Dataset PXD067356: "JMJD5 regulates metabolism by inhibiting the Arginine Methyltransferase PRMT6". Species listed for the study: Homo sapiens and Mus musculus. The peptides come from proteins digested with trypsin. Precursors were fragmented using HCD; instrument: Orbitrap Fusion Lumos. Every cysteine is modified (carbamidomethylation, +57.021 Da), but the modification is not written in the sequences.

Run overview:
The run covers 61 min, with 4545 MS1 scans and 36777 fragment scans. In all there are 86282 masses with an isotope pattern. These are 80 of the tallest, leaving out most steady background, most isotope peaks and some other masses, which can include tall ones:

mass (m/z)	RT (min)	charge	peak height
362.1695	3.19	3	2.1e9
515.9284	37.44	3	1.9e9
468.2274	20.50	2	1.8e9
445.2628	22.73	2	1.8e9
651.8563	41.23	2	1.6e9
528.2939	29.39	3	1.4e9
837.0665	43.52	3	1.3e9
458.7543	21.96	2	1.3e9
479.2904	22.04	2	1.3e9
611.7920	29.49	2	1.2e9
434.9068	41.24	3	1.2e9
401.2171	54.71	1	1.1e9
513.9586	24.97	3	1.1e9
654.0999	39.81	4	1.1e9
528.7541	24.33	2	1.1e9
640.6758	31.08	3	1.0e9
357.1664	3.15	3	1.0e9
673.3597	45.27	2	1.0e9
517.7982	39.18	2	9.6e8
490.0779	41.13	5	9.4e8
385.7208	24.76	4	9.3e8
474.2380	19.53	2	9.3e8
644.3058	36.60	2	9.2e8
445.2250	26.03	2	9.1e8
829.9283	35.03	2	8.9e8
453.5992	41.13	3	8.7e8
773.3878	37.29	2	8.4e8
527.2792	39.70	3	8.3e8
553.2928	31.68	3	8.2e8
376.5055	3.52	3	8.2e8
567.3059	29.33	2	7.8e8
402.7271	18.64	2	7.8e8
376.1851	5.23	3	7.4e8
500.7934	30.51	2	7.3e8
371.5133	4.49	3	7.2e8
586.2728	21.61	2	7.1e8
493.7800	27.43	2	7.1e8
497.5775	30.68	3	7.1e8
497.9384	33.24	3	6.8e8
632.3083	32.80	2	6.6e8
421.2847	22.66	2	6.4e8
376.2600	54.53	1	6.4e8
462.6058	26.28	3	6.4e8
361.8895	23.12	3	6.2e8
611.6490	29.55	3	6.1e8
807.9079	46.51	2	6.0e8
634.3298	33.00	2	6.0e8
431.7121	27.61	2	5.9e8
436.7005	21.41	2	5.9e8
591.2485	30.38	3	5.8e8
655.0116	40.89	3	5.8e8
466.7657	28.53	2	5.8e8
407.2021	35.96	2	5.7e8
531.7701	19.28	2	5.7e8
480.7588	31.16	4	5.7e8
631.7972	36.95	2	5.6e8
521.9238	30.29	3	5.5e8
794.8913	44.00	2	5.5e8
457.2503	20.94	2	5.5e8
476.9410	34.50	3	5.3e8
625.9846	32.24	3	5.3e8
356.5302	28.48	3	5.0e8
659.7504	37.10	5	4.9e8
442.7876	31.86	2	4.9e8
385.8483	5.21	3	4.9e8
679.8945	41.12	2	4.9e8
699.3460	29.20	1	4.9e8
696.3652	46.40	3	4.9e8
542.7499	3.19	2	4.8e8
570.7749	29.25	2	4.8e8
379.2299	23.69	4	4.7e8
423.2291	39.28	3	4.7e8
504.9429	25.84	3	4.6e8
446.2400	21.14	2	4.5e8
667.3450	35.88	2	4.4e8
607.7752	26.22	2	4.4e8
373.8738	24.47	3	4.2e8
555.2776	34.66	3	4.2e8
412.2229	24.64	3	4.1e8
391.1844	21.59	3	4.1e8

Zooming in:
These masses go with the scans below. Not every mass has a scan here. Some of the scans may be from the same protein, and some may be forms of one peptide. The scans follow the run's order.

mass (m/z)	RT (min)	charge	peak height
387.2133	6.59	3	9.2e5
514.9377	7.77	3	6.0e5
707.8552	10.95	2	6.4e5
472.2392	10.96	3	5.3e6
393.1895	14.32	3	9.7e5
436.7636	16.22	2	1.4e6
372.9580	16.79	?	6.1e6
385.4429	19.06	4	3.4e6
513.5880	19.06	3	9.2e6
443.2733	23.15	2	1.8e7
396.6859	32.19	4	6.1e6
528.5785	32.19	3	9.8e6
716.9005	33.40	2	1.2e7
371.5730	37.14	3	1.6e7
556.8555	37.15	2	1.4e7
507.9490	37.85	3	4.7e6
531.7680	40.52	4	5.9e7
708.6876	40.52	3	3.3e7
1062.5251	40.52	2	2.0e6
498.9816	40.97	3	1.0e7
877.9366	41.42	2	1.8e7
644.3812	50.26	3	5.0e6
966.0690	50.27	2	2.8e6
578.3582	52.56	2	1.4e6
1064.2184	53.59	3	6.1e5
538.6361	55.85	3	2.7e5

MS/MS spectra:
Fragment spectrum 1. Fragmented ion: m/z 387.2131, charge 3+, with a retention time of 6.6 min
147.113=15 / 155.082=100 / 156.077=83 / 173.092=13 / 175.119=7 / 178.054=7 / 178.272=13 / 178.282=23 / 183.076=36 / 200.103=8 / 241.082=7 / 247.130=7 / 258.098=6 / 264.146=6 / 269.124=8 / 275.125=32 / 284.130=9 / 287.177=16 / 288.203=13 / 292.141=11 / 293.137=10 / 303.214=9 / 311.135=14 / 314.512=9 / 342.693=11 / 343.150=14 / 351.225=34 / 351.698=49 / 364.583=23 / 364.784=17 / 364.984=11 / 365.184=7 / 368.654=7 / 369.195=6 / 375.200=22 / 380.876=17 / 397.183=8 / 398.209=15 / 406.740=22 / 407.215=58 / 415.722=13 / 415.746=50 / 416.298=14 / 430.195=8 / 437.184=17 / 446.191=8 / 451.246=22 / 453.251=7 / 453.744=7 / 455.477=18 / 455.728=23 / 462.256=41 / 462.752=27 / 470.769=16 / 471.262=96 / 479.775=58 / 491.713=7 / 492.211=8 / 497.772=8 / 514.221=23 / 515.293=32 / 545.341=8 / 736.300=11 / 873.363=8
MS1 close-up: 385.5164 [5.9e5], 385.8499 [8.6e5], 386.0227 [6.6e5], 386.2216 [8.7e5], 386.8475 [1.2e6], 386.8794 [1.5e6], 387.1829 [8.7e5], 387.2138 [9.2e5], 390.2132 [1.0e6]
ID: EAQERELRK via the M+1 peak
ID confidence: 0.99
Protein: Leucine-rich repeat-containing protein 59 (LRRC59, Q96AG4)
Peak assignments: 147.113 = y1 | 303.214 = y2 | 416.298 = y3 | 545.341 = y4 | 351.225 = y5++ | 415.746 = y6++ | 479.775 = y7++ | 515.293 = y8++ | 406.740 = y6-H2O++ | 470.769 = y7-H2O++ | 471.262 = y7-NH3++ | 183.076 = b2-H2O | 311.135 = b3-H2O | 173.092 = a2 | 380.876 = parent-H2O+++

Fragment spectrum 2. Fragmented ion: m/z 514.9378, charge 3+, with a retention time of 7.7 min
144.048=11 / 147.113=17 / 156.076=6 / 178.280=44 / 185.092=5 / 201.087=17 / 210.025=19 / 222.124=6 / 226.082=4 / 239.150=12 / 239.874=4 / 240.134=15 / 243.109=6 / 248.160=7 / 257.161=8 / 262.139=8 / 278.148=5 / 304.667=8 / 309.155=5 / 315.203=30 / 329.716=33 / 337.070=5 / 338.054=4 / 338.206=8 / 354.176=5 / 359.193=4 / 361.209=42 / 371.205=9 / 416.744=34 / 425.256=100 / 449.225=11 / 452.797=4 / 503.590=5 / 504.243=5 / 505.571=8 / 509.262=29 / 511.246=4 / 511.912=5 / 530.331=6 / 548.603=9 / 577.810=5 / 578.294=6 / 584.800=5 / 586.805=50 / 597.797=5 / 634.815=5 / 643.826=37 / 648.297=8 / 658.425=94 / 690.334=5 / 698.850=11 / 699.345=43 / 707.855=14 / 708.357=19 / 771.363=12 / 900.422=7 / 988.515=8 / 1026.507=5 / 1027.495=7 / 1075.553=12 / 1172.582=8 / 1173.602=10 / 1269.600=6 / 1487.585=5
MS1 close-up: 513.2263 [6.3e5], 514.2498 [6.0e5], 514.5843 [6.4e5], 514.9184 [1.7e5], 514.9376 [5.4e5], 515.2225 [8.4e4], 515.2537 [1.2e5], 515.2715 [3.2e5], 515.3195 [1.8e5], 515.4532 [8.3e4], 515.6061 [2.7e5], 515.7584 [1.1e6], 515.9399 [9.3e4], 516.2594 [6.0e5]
ID: KQNPSSGARLNQDK
ID confidence: 0.99
Protein: Junctophilin-1 (JPH1, Q9HDC5)
Peak assignments: 147.113 = y1 | 262.139 = y2 | 504.243 = y4 | 988.515 = y9 | 1075.553 = y10 | 586.805 = y11++ | 643.826 = y12++ | 707.855 = y13++ | 257.161 = b2 | 371.205 = b3 | 278.148 = b5++ | 699.345 = b7 | 698.850 = b13++ | 578.294 = y11-NH3++ | 634.815 = y12-H2O++ | 239.150 = b2-H2O | 240.134 = b2-NH3 | 354.176 = b3-NH3 | 690.334 = b13-NH3++ | 509.262 = parent-NH3+++ | 708.357 = y13++ iso1

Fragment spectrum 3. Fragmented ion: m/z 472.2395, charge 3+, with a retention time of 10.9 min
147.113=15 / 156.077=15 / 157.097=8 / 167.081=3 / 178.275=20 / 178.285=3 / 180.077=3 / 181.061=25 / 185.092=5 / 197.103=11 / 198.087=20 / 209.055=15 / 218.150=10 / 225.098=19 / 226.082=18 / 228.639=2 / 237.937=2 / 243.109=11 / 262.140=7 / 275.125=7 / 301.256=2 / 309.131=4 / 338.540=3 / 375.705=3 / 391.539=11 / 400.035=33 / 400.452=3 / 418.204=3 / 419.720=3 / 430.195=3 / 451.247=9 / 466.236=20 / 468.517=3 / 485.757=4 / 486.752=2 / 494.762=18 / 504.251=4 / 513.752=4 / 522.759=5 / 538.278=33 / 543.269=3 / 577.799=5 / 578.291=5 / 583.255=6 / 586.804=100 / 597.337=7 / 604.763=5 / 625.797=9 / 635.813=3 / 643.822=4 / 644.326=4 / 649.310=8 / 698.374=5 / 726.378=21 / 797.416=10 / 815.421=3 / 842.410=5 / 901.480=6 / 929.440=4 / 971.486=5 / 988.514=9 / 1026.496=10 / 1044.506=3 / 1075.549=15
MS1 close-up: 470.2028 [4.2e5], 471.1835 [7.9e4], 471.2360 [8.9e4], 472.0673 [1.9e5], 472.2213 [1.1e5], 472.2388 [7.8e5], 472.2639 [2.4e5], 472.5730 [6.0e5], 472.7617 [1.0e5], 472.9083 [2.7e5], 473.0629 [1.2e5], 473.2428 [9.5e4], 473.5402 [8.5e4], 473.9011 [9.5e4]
Relative to scan 2, the neutral mass is about 128.09 Da lighter. The peaks in common include that scan's y1, y2, y9, y10, y11++ and y12++. Moved by the same mass: that scan's b3 to 243.109 (b2 here).
ID: QNPSSGARLNQDK
ID confidence: 0.99
Protein: Junctophilin-1 (JPH1, Q9HDC5)
Peak assignments: 147.113 = y1 | 262.140 = y2 | 901.480 = y8 | 451.247 = y8++ | 988.514 = y9 | 494.762 = y9++ | 1075.549 = y10 | 538.278 = y10++ | 586.804 = y11++ | 391.539 = y11+++ | 643.822 = y12++ | 243.109 = b2 | 971.486 = y9-NH3 | 485.757 = y9-H2O++ | 577.799 = y11-H2O++ | 578.291 = y11-NH3++ | 225.098 = b2-H2O | 226.082 = b2-NH3 | 504.251 = b10-H2O++ | 625.797 = b12-H2O++ | 466.236 = parent-H2O+++ | 157.097 = int(PS-CO) | 167.081 = int(PS-H2O) | 185.092 = int(PS) | 644.326 = y12++ iso1

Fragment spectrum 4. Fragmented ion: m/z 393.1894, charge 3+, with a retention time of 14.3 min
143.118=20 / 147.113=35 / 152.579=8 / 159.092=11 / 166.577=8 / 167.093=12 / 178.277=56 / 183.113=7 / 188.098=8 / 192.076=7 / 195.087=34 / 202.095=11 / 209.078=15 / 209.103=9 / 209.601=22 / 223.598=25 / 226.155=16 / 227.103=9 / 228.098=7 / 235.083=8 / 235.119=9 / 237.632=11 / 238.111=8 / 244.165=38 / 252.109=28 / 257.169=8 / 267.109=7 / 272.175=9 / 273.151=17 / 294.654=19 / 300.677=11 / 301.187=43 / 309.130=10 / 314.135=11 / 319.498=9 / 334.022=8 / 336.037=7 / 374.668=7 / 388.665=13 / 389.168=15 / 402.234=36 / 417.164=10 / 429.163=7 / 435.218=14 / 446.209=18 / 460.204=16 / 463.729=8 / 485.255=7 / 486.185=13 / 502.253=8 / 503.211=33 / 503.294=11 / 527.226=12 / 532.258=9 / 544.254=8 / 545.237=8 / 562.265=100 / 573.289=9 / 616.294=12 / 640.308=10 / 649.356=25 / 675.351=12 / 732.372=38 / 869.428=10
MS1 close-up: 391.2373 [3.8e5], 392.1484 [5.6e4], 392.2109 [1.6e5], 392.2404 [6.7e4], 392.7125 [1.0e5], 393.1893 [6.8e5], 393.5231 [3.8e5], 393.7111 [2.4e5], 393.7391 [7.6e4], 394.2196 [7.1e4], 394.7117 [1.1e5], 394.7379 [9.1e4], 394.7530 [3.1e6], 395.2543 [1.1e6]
ID: [Carbamyl]-AHGHGICTGPK
ID confidence: 0.85
Alternatives: none of these (confidence 0.15)
Protein: Junctophilin-1 (JPH1, Q9HDC5) (or a close relative)
Peak assignments: 147.113 = y1 | 244.165 = y2 | 301.187 = y3 | 402.234 = y4 | 562.265 = y5 | 675.351 = y6 | 732.372 = y7 | 869.428 = y8 | 435.218 = y8++ | 463.729 = y9++ | 532.258 = y10++ | 252.109 = b2 | 309.130 = b3 | 223.598 = b4++ | 503.211 = b5 | 616.294 = b6 | 388.665 = b7++ | 226.155 = y2-H2O | 544.254 = y5-H2O | 545.237 = y5-NH3 | 167.093 = int(HG-CO) | 195.087 = int(HG) | 389.168 = int(HGHG)

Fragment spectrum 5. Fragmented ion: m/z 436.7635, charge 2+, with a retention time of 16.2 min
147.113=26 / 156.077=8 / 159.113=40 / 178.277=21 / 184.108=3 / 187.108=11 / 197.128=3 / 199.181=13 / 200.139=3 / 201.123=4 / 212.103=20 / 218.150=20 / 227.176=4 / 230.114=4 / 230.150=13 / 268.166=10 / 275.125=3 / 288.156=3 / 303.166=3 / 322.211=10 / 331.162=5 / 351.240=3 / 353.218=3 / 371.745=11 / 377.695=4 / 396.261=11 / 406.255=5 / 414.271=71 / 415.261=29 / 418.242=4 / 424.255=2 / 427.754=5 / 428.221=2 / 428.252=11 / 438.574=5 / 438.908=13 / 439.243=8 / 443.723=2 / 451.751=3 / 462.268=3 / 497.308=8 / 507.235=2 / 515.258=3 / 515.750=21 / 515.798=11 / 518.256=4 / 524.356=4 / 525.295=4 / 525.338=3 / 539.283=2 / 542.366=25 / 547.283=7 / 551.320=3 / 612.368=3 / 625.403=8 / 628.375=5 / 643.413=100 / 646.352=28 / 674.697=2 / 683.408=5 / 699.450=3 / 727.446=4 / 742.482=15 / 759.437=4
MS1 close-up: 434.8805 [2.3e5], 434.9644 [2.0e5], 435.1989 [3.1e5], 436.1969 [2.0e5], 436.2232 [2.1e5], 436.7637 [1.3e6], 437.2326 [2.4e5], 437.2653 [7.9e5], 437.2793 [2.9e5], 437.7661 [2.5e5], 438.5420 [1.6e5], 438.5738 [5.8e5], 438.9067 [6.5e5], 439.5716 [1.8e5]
ID: [Carbamyl]-SVTKPVAK
ID confidence: 0.90
Protein: Junctophilin-1 (JPH1, Q9HDC5)
Peak assignments: 147.113 = y1 | 218.150 = y2 | 414.271 = y4 | 542.366 = y5 | 643.413 = y6 | 322.211 = y6++ | 742.482 = y7 | 371.745 = y7++ | 230.114 = b2 | 331.162 = b3 | 200.139 = y2-H2O | 201.123 = y2-NH3 | 396.261 = y4-H2O | 525.338 = y5-NH3 | 625.403 = y6-H2O | 212.103 = b2-H2O | 539.283 = b5-NH3 | 303.166 = a3 | 427.754 = parent-H2O++ | 428.252 = parent-NH3++ | 197.128 = int(PV) | 230.150 = int(TK) | 268.166 = int(PVA)

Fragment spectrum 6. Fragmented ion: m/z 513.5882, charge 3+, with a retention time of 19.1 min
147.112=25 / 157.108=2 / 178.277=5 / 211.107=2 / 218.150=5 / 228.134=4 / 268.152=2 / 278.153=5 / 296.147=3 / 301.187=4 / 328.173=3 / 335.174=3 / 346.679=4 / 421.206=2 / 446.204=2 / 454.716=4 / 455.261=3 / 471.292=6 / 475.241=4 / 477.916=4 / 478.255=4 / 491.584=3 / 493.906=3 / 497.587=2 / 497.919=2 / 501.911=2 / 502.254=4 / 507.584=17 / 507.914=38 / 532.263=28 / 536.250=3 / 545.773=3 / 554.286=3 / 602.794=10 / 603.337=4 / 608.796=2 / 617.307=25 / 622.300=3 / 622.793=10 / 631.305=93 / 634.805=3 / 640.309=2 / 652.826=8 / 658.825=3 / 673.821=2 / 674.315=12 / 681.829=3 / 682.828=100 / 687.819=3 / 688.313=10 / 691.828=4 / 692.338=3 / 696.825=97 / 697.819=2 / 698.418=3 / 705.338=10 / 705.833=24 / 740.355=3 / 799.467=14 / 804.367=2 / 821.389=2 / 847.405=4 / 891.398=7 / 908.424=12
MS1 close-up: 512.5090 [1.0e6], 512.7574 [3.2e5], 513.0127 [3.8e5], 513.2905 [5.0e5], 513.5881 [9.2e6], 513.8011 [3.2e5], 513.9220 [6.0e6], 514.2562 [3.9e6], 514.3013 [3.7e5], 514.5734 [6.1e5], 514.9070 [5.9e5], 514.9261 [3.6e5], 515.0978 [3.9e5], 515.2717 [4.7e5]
ID: RNGFGVSERSNGMK
ID confidence: 0.99
Protein: Junctophilin-1 (JPH1, Q9HDC5)
Peak assignments: 147.112 = y1 | 278.153 = y2 | 335.174 = y3 | 536.250 = y5 | 346.679 = y6++ | 821.389 = y7 | 908.424 = y8 | 454.716 = y8++ | 634.805 = y12++ | 691.828 = y13++ | 328.173 = b3 | 475.241 = b4 | 532.263 = b5 | 847.405 = b8 | 502.254 = b9++ | 545.773 = b10++ | 602.794 = b11++ | 631.305 = b12++ | 696.825 = b13++ | 804.367 = y7-NH3 | 891.398 = y8-NH3 | 446.204 = y8-NH3++ | 682.828 = y13-H2O++ | 622.300 = b12-H2O++ | 622.793 = b12-NH3++ | 687.819 = b13-H2O++ | 688.313 = b13-NH3++ | 507.584 = parent-H2O+++ | 507.914 = parent-NH3+++

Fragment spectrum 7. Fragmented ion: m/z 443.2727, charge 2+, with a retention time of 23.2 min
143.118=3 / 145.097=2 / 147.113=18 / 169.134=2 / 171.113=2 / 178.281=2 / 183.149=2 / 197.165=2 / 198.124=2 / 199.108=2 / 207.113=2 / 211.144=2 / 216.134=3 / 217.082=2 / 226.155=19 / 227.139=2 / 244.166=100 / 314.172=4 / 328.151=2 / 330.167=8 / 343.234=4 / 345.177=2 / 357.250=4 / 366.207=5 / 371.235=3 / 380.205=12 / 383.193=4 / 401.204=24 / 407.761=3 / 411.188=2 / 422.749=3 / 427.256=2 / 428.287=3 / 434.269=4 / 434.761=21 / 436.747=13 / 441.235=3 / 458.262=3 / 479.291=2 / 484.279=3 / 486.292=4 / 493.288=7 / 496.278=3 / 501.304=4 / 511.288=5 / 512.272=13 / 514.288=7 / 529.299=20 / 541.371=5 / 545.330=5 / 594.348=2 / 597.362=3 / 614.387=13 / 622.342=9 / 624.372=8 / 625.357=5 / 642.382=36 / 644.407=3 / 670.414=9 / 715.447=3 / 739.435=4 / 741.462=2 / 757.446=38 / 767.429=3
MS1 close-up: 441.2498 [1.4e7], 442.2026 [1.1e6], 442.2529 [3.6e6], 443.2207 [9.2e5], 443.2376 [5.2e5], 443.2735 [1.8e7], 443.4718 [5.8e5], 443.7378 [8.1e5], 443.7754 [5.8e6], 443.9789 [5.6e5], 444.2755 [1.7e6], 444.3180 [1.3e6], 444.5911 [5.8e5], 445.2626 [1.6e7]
ID: KSELAIPK
ID confidence: 0.99
Protein: Junctophilin-1 (JPH1, Q9HDC5)
Peak assignments: 147.113 = y1 | 244.166 = y2 | 357.250 = y3 | 428.287 = y4 | 541.371 = y5 | 670.414 = y6 | 757.446 = y7 | 216.134 = b2 | 345.177 = b3 | 458.262 = b4 | 529.299 = b5 | 642.382 = b6 | 739.435 = b7 | 226.155 = y2-H2O | 227.139 = y2-NH3 | 198.124 = b2-H2O | 199.108 = b2-NH3 | 328.151 = b3-NH3 | 441.235 = b4-NH3 | 511.288 = b5-H2O | 512.272 = b5-NH3 | 624.372 = b6-H2O | 625.357 = b6-NH3 | 501.304 = a5 | 614.387 = a6 | 434.269 = parent-H2O++ | 434.761 = parent-NH3++ | 183.149 = int(IP-CO) | 211.144 = int(IP) | 217.082 = int(SE) | 314.172 = int(ELA) | 330.167 = int(SEL) | 401.204 = int(SELA) | 427.256 = int(ELAI)

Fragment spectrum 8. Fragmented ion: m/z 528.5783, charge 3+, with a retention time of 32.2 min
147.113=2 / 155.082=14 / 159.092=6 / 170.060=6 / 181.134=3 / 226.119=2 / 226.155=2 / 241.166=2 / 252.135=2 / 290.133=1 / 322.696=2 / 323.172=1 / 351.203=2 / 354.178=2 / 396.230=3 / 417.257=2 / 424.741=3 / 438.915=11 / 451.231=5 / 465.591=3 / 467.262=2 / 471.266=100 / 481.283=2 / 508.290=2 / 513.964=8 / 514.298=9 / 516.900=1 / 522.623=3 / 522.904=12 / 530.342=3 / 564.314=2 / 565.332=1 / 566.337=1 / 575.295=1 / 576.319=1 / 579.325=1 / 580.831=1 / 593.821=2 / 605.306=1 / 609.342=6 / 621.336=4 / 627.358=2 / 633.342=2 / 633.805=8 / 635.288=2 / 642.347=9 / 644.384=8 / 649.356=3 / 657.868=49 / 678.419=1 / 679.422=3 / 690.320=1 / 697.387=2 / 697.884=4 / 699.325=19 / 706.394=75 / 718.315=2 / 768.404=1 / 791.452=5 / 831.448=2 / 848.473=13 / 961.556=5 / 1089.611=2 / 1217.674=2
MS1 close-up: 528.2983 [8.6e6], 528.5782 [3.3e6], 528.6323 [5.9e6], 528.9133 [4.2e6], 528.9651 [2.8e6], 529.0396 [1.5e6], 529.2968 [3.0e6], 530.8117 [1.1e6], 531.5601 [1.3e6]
ID: WMYRGEWSHGFK
ID confidence: 0.90
Protein: Junctophilin-1 (JPH1, Q9HDC5)
Peak assignments: 147.113 = y1 | 351.203 = y3 | 575.295 = y5 | 633.805 = y10++ | 699.325 = y11++ | 690.320 = y11-H2O++ | 290.133 = a2 | 522.904 = parent-NH3+++ | 159.092 = imm(W)

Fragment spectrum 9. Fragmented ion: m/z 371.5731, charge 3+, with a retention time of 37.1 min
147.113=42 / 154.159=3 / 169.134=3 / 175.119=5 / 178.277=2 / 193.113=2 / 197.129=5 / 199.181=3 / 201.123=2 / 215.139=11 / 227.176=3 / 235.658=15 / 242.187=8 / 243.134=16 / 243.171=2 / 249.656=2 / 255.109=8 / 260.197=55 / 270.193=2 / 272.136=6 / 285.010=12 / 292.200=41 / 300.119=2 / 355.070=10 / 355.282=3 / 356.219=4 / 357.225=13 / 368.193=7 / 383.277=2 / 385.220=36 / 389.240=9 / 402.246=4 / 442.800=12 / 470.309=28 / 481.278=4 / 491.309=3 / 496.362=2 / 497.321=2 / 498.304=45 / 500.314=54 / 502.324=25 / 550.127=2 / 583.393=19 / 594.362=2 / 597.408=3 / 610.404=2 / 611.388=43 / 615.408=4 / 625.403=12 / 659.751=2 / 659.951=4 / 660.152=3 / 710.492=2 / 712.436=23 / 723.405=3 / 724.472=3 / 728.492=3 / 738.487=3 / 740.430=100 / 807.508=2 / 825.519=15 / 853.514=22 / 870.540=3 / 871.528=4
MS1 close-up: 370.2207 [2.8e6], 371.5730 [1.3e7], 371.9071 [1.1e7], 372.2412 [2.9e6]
ID: IDRLILELK
ID confidence: 0.99
Protein: 116 kDa U5 small nuclear ribonucleoprotein component (EFTUD2, Q15029) (or a close relative)
Peak assignments: 147.113 = y1 | 260.197 = y2 | 389.240 = y3 | 502.324 = y4 | 615.408 = y5 | 728.492 = y6 | 442.800 = y7++ | 500.314 = y8++ | 385.220 = b3 | 193.113 = b3++ | 498.304 = b4 | 249.656 = b4++ | 611.388 = b5 | 724.472 = b6 | 853.514 = b7 | 242.187 = y2-H2O | 243.171 = y2-NH3 | 491.309 = y8-H2O++ | 368.193 = b3-NH3 | 481.278 = b4-NH3 | 594.362 = b5-NH3 | 201.123 = a2 | 357.225 = a3 | 470.309 = a4 | 583.393 = a5 | 825.519 = a7 | 199.181 = int(LI-CO) | 215.139 = int(LE-CO) | 227.176 = int(LI) | 243.134 = int(LE) | 270.193 = int(RL) | 272.136 = int(DR) | 356.219 = int(ILE) | 383.277 = int(RLI) | 496.362 = int(RLIL)

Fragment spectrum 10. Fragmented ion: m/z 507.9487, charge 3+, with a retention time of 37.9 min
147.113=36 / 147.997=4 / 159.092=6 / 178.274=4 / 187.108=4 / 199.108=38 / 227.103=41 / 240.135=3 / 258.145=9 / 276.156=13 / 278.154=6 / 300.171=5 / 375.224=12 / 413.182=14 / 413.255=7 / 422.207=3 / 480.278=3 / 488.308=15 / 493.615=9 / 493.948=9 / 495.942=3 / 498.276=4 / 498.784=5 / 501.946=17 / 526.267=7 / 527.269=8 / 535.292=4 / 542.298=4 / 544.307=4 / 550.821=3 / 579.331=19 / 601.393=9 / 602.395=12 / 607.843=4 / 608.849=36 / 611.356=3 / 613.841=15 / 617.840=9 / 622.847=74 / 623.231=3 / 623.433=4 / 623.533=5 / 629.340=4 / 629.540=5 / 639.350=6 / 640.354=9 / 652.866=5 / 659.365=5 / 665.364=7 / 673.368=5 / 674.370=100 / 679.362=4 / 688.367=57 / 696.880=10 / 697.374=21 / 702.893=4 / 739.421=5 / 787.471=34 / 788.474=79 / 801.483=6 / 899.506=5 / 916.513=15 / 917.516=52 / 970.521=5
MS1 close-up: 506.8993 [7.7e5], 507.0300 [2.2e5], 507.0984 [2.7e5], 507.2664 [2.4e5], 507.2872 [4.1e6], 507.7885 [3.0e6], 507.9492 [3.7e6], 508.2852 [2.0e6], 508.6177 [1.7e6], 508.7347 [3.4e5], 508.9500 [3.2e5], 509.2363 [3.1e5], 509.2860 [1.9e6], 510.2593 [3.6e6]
ID: unassigned

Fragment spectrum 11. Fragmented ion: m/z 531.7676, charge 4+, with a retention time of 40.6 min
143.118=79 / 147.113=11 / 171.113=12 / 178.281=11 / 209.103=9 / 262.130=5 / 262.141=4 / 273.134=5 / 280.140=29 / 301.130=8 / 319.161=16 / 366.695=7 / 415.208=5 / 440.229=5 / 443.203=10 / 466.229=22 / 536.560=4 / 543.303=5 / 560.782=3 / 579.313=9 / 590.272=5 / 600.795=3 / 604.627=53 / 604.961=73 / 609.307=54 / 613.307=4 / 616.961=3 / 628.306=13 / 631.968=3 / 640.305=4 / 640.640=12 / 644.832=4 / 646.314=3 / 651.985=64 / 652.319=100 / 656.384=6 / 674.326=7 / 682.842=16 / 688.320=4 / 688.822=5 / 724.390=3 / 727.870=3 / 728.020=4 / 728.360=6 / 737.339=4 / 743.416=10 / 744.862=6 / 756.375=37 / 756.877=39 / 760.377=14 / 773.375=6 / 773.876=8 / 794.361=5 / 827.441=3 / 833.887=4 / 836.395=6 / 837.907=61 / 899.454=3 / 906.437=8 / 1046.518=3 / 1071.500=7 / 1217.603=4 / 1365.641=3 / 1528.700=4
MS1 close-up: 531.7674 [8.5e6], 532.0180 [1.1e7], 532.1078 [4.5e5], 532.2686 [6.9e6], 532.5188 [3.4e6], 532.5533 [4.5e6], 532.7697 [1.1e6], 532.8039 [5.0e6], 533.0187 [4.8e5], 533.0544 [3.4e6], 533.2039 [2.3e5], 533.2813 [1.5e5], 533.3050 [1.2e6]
ID: GLAAHYFFPRQPCIFGDK
ID confidence: 0.99
Protein: AP-3 complex subunit beta-1 (AP3B1, O00203)
Peak assignments: 147.113 = y1 | 262.141 = y2 | 319.161 = y3 | 466.229 = y4 | 579.313 = y5 | 836.395 = y7 | 560.782 = y9++ | 1217.603 = y10 | 609.307 = y10++ | 682.842 = y11++ | 756.375 = y12++ | 837.907 = y13++ | 906.437 = y14++ | 604.627 = y14+++ | 628.306 = y15+++ | 651.985 = y16+++ | 171.113 = b2 | 613.307 = b6 | 760.377 = b7 | 644.832 = b11++ | 773.375 = b13++ | 600.795 = y10-NH3++ | 674.326 = y11-NH3++ | 1528.700 = b13-NH3 | 143.118 = a2 | 209.103 = int(AH) | 273.134 = int(HY-CO) | 280.140 = int(AAH) | 301.130 = int(HY) | 443.203 = int(AAHY) | 604.961 = y14+++ iso1 | 652.319 = y16+++ iso1 | 756.877 = y12++ iso1 | 773.876 = b13++ iso1

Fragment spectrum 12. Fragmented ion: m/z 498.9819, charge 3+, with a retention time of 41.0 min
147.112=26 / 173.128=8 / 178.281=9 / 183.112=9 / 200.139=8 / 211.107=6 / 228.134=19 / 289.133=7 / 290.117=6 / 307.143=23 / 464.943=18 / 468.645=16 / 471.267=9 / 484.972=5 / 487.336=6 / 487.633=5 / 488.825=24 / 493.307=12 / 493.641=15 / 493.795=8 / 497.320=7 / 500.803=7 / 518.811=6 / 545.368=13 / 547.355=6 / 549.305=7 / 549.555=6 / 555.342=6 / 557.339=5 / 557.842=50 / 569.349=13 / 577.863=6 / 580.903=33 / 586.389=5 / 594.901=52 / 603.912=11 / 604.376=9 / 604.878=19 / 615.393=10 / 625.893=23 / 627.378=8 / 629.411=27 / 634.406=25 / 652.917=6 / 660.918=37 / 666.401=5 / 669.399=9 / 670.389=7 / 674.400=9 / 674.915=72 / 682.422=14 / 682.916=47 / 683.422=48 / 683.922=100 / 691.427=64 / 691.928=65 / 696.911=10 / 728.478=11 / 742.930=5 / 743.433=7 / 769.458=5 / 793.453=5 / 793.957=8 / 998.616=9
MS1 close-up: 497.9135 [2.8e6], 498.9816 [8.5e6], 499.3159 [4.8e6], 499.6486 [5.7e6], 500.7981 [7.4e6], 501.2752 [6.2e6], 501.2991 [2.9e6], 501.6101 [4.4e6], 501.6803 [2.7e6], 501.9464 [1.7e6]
ID: LNIRPLLRLVCK
ID confidence: 0.99
Protein: 116 kDa U5 small nuclear ribonucleoprotein component (EFTUD2, Q15029)
Peak assignments: 147.112 = y1 | 307.143 = y2 | 998.616 = y8 | 577.863 = y9++ | 634.406 = y10++ | 691.427 = y11++ | 228.134 = b2 | 497.320 = b4 | 488.825 = b8++ | 545.368 = b9++ | 594.901 = b10++ | 674.915 = b11++ | 289.133 = y2-H2O | 290.117 = y2-NH3 | 569.349 = y9-NH3++ | 625.893 = y10-NH3++ | 682.916 = y11-NH3++ | 211.107 = b2-NH3 | 586.389 = b10-NH3++ | 666.401 = b11-NH3++ | 200.139 = a2 | 493.307 = parent-NH3+++ | 493.641 = parent-NH3+++ iso1 | 683.422 = y11-NH3++ iso1 | 691.928 = y11++ iso1

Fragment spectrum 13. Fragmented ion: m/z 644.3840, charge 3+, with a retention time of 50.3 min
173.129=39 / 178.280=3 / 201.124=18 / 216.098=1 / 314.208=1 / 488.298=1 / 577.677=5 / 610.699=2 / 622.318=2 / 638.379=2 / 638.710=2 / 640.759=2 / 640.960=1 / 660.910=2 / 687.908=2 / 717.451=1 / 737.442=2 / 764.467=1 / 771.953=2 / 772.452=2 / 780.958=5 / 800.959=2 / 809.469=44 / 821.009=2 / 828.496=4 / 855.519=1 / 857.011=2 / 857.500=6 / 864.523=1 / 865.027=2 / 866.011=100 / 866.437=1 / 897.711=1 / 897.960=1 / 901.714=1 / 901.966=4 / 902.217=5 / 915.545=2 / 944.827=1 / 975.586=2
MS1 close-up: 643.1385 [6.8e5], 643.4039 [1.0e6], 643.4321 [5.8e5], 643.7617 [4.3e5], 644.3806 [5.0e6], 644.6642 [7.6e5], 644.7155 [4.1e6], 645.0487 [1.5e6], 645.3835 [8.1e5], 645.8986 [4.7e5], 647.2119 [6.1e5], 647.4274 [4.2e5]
ID: TVIGSVLLRELKPVLSQG + a sodium ion in place of a proton (+21.982 Da) (site open)
ID confidence: 0.90
Protein: AP-3 complex subunit beta-1 (AP3B1, O00203)
Peak assignments: 687.908 = y12++ | 737.442 = y13++ | 780.958 = y14++ | 809.469 = y15++ | 866.011 = y16++ | 577.677 = y16+++ | 915.545 = y17++ | 610.699 = y17+++ | 201.124 = b2 | 314.208 = b3 | 764.467 = b14++ | 821.009 = b15++ | 864.523 = b16++ | 771.953 = y14-H2O++ | 772.452 = y14-NH3++ | 800.959 = y15-NH3++ | 857.011 = y16-H2O++ | 857.500 = y16-NH3++ | 855.519 = b16-H2O++ | 173.129 = a2 | 638.379 = parent-H2O+++ | 638.710 = parent-NH3+++ | 216.098 = int(SQ) | 865.027 = b16++ iso1

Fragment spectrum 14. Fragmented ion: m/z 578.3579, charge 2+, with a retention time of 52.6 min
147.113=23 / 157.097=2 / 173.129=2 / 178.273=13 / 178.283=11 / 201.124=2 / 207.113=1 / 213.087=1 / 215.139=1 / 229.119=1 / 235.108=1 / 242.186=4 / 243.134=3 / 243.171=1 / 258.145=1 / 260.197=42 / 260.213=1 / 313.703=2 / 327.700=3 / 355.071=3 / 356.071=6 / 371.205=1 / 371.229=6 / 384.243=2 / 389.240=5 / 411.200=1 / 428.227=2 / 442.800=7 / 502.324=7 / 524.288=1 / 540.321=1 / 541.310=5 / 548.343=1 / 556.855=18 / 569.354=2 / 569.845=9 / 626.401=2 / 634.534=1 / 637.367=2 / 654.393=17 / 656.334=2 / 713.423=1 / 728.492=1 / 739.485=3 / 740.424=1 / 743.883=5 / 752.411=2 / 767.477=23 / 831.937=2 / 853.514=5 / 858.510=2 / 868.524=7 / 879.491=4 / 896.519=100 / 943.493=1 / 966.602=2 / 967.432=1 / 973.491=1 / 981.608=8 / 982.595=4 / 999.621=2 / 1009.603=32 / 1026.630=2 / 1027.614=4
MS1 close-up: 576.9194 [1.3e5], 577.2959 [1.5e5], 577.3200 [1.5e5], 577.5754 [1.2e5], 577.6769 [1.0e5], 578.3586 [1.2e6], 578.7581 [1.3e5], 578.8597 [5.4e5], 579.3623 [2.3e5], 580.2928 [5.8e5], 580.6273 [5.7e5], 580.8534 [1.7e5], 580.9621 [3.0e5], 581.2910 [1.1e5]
Against scan 9, the neutral mass is about 43.00 Da heavier. The peaks in common include that scan's y1, y2, y3, y4, y6 and y7++. Shifted by that mass: scan 9's b3 to 428.227, b4 to 541.310, b5 to 654.393, b6 to 767.477, b7 to 896.519.
ID: [Carbamyl]-IDRLILELK
ID confidence: 0.85
Alternatives: none of these (confidence 0.15)
Protein: 116 kDa U5 small nuclear ribonucleoprotein component (EFTUD2, Q15029) (or a close relative)
Peak assignments: 147.113 = y1 | 260.197 = y2 | 389.240 = y3 | 502.324 = y4 | 728.492 = y6 | 442.800 = y7++ | 999.621 = y8 | 157.097 = b1 | 428.227 = b3 | 541.310 = b4 | 654.393 = b5 | 327.700 = b5++ | 767.477 = b6 | 384.243 = b6++ | 896.519 = b7 | 1009.603 = b8 | 242.186 = y2-H2O | 243.171 = y2-NH3 | 371.229 = y3-H2O | 981.608 = y8-H2O | 982.595 = y8-NH3 | 411.200 = b3-NH3 | 524.288 = b4-NH3 | 637.367 = b5-NH3 | 879.491 = b7-NH3 | 626.401 = a5 | 739.485 = a6 | 868.524 = a7 | 569.354 = parent-H2O++ | 569.845 = parent-NH3++ | 215.139 = int(LE-CO) | 243.134 = int(LE)

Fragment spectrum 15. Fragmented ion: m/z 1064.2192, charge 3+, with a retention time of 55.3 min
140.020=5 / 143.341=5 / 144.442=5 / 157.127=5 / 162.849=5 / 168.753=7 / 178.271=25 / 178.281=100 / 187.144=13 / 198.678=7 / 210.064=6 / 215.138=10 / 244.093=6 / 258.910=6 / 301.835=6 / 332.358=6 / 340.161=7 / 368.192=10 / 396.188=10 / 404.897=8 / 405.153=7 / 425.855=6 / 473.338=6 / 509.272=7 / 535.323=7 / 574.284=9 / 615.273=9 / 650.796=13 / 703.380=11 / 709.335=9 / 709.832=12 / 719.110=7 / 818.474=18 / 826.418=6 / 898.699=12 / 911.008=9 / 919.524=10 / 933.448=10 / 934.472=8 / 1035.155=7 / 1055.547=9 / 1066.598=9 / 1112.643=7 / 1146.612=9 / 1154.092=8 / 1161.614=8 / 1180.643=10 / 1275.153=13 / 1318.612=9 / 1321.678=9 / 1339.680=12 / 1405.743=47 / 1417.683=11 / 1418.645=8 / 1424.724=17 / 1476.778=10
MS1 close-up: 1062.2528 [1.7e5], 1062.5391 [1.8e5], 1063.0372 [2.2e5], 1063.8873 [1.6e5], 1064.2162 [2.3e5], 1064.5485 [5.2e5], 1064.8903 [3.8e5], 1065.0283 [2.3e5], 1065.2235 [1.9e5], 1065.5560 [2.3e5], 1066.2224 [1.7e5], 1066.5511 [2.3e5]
ID: EQGVLTGMNETSAVIIAAPQNFTPSVIFQK
ID confidence: 0.90
Protein: AP-3 complex subunit beta-1 (AP3B1, O00203)
Peak assignments: 535.323 = y4 | 818.474 = y7 | 919.524 = y8 | 1066.598 = y9 | 1180.643 = y10 | 1405.743 = y12 | 703.380 = y12++ | 1476.778 = y13 | 1318.612 = b13 | 1417.683 = b14 | 396.188 = b4-H2O | 509.272 = b5-H2O | 340.161 = int(PQN) | 368.192 = int(AAPQ)

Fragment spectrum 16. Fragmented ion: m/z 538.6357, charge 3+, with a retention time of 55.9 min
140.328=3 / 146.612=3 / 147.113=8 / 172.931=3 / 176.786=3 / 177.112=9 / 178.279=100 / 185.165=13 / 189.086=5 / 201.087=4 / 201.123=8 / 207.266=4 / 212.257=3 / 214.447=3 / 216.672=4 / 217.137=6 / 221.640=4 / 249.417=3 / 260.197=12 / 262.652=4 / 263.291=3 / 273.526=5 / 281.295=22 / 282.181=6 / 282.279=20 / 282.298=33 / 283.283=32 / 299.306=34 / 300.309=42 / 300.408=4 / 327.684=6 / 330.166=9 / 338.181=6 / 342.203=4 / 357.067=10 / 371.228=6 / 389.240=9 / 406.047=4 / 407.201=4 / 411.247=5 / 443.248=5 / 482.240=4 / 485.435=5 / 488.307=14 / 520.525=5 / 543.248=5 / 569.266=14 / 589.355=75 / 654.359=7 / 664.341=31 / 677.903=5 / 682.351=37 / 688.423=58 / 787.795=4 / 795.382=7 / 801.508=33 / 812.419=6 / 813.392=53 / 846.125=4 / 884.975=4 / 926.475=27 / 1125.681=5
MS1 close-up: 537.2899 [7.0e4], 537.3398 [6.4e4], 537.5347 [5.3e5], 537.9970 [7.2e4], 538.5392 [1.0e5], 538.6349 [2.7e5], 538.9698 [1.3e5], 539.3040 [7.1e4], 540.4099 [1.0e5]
ID: TVHSGSLMLVTVELK
ID confidence: 0.99
Protein: AP-3 complex subunit beta-1 (AP3B1, O00203)
Peak assignments: 147.113 = y1 | 260.197 = y2 | 389.240 = y3 | 488.307 = y4 | 589.355 = y5 | 688.423 = y6 | 801.508 = y7 | 201.123 = b2 | 338.181 = b3 | 482.240 = b5 | 569.266 = b6 | 682.351 = b7 | 813.392 = b8 | 407.201 = b8++ | 926.475 = b9 | 371.228 = y3-H2O | 664.341 = b7-H2O | 795.382 = b8-H2O | 654.359 = a7 | 330.166 = int(TVE) | 342.203 = int(VEL) | 443.248 = int(TVEL)

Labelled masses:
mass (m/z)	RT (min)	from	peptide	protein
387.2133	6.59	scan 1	EAQERELRK via the M+1 peak	LRRC59
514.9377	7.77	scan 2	KQNPSSGARLNQDK	JPH1
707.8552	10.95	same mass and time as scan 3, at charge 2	QNPSSGARLNQDK	JPH1
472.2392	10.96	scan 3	QNPSSGARLNQDK	JPH1
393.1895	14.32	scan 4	[Carbamyl]-AHGHGICTGPK	JPH1 (or a close relative)
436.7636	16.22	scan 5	[Carbamyl]-SVTKPVAK	JPH1
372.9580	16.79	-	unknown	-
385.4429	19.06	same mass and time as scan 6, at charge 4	RNGFGVSERSNGMK	JPH1
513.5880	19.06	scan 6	RNGFGVSERSNGMK	JPH1
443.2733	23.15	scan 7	KSELAIPK	JPH1
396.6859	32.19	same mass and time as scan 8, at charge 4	WMYRGEWSHGFK	JPH1
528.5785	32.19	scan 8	WMYRGEWSHGFK	JPH1
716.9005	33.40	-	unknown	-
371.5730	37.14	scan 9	IDRLILELK	EFTUD2 (or a close relative)
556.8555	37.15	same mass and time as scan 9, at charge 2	IDRLILELK	EFTUD2 (or a close relative)
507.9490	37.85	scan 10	unknown	-
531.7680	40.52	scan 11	GLAAHYFFPRQPCIFGDK	AP3B1
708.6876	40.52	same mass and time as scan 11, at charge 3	GLAAHYFFPRQPCIFGDK	AP3B1
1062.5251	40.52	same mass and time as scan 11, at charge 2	GLAAHYFFPRQPCIFGDK	AP3B1
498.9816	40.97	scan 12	LNIRPLLRLVCK	EFTUD2
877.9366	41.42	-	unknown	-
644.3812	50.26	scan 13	TVIGSVLLRELKPVLSQG, carrying a sodium ion in place of a proton (+21.982 Da) at an undetermined site	AP3B1
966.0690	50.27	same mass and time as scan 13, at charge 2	TVIGSVLLRELKPVLSQG with a sodium ion in place of a proton (+21.982 Da); the site is not settled	AP3B1
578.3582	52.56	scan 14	[Carbamyl]-IDRLILELK	EFTUD2 (or a close relative)
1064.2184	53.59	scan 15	EQGVLTGMNETSAVIIAAPQNFTPSVIFQK	AP3B1
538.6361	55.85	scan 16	TVHSGSLMLVTVELK	AP3B1

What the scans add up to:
- Scans 2, 3, 4, 5, 6, 7 and 8: 7 peptides of Junctophilin-1 (JPH1, Q9HDC5). These scans cover residues 23-33, 80-91, 290-303, 485-498, 594-601 and 611-618 of its 661 residues. 1 of the peptides could also come from a close relative.
- Scans 9, 12 and 14: 2 peptides of 116 kDa U5 small nuclear ribonucleoprotein component (EFTUD2, Q15029). These scans cover residues 260-268 and 410-421 of its 972 residues. 1 of the peptides could also come from a close relative.
- Scans 11, 13, 15 and 16: 4 peptides of AP-3 complex subunit beta-1 (AP3B1, O00203). These scans cover residues 881-898, 996-1025, 1049-1063 and 1077-1094 of its 1094 residues.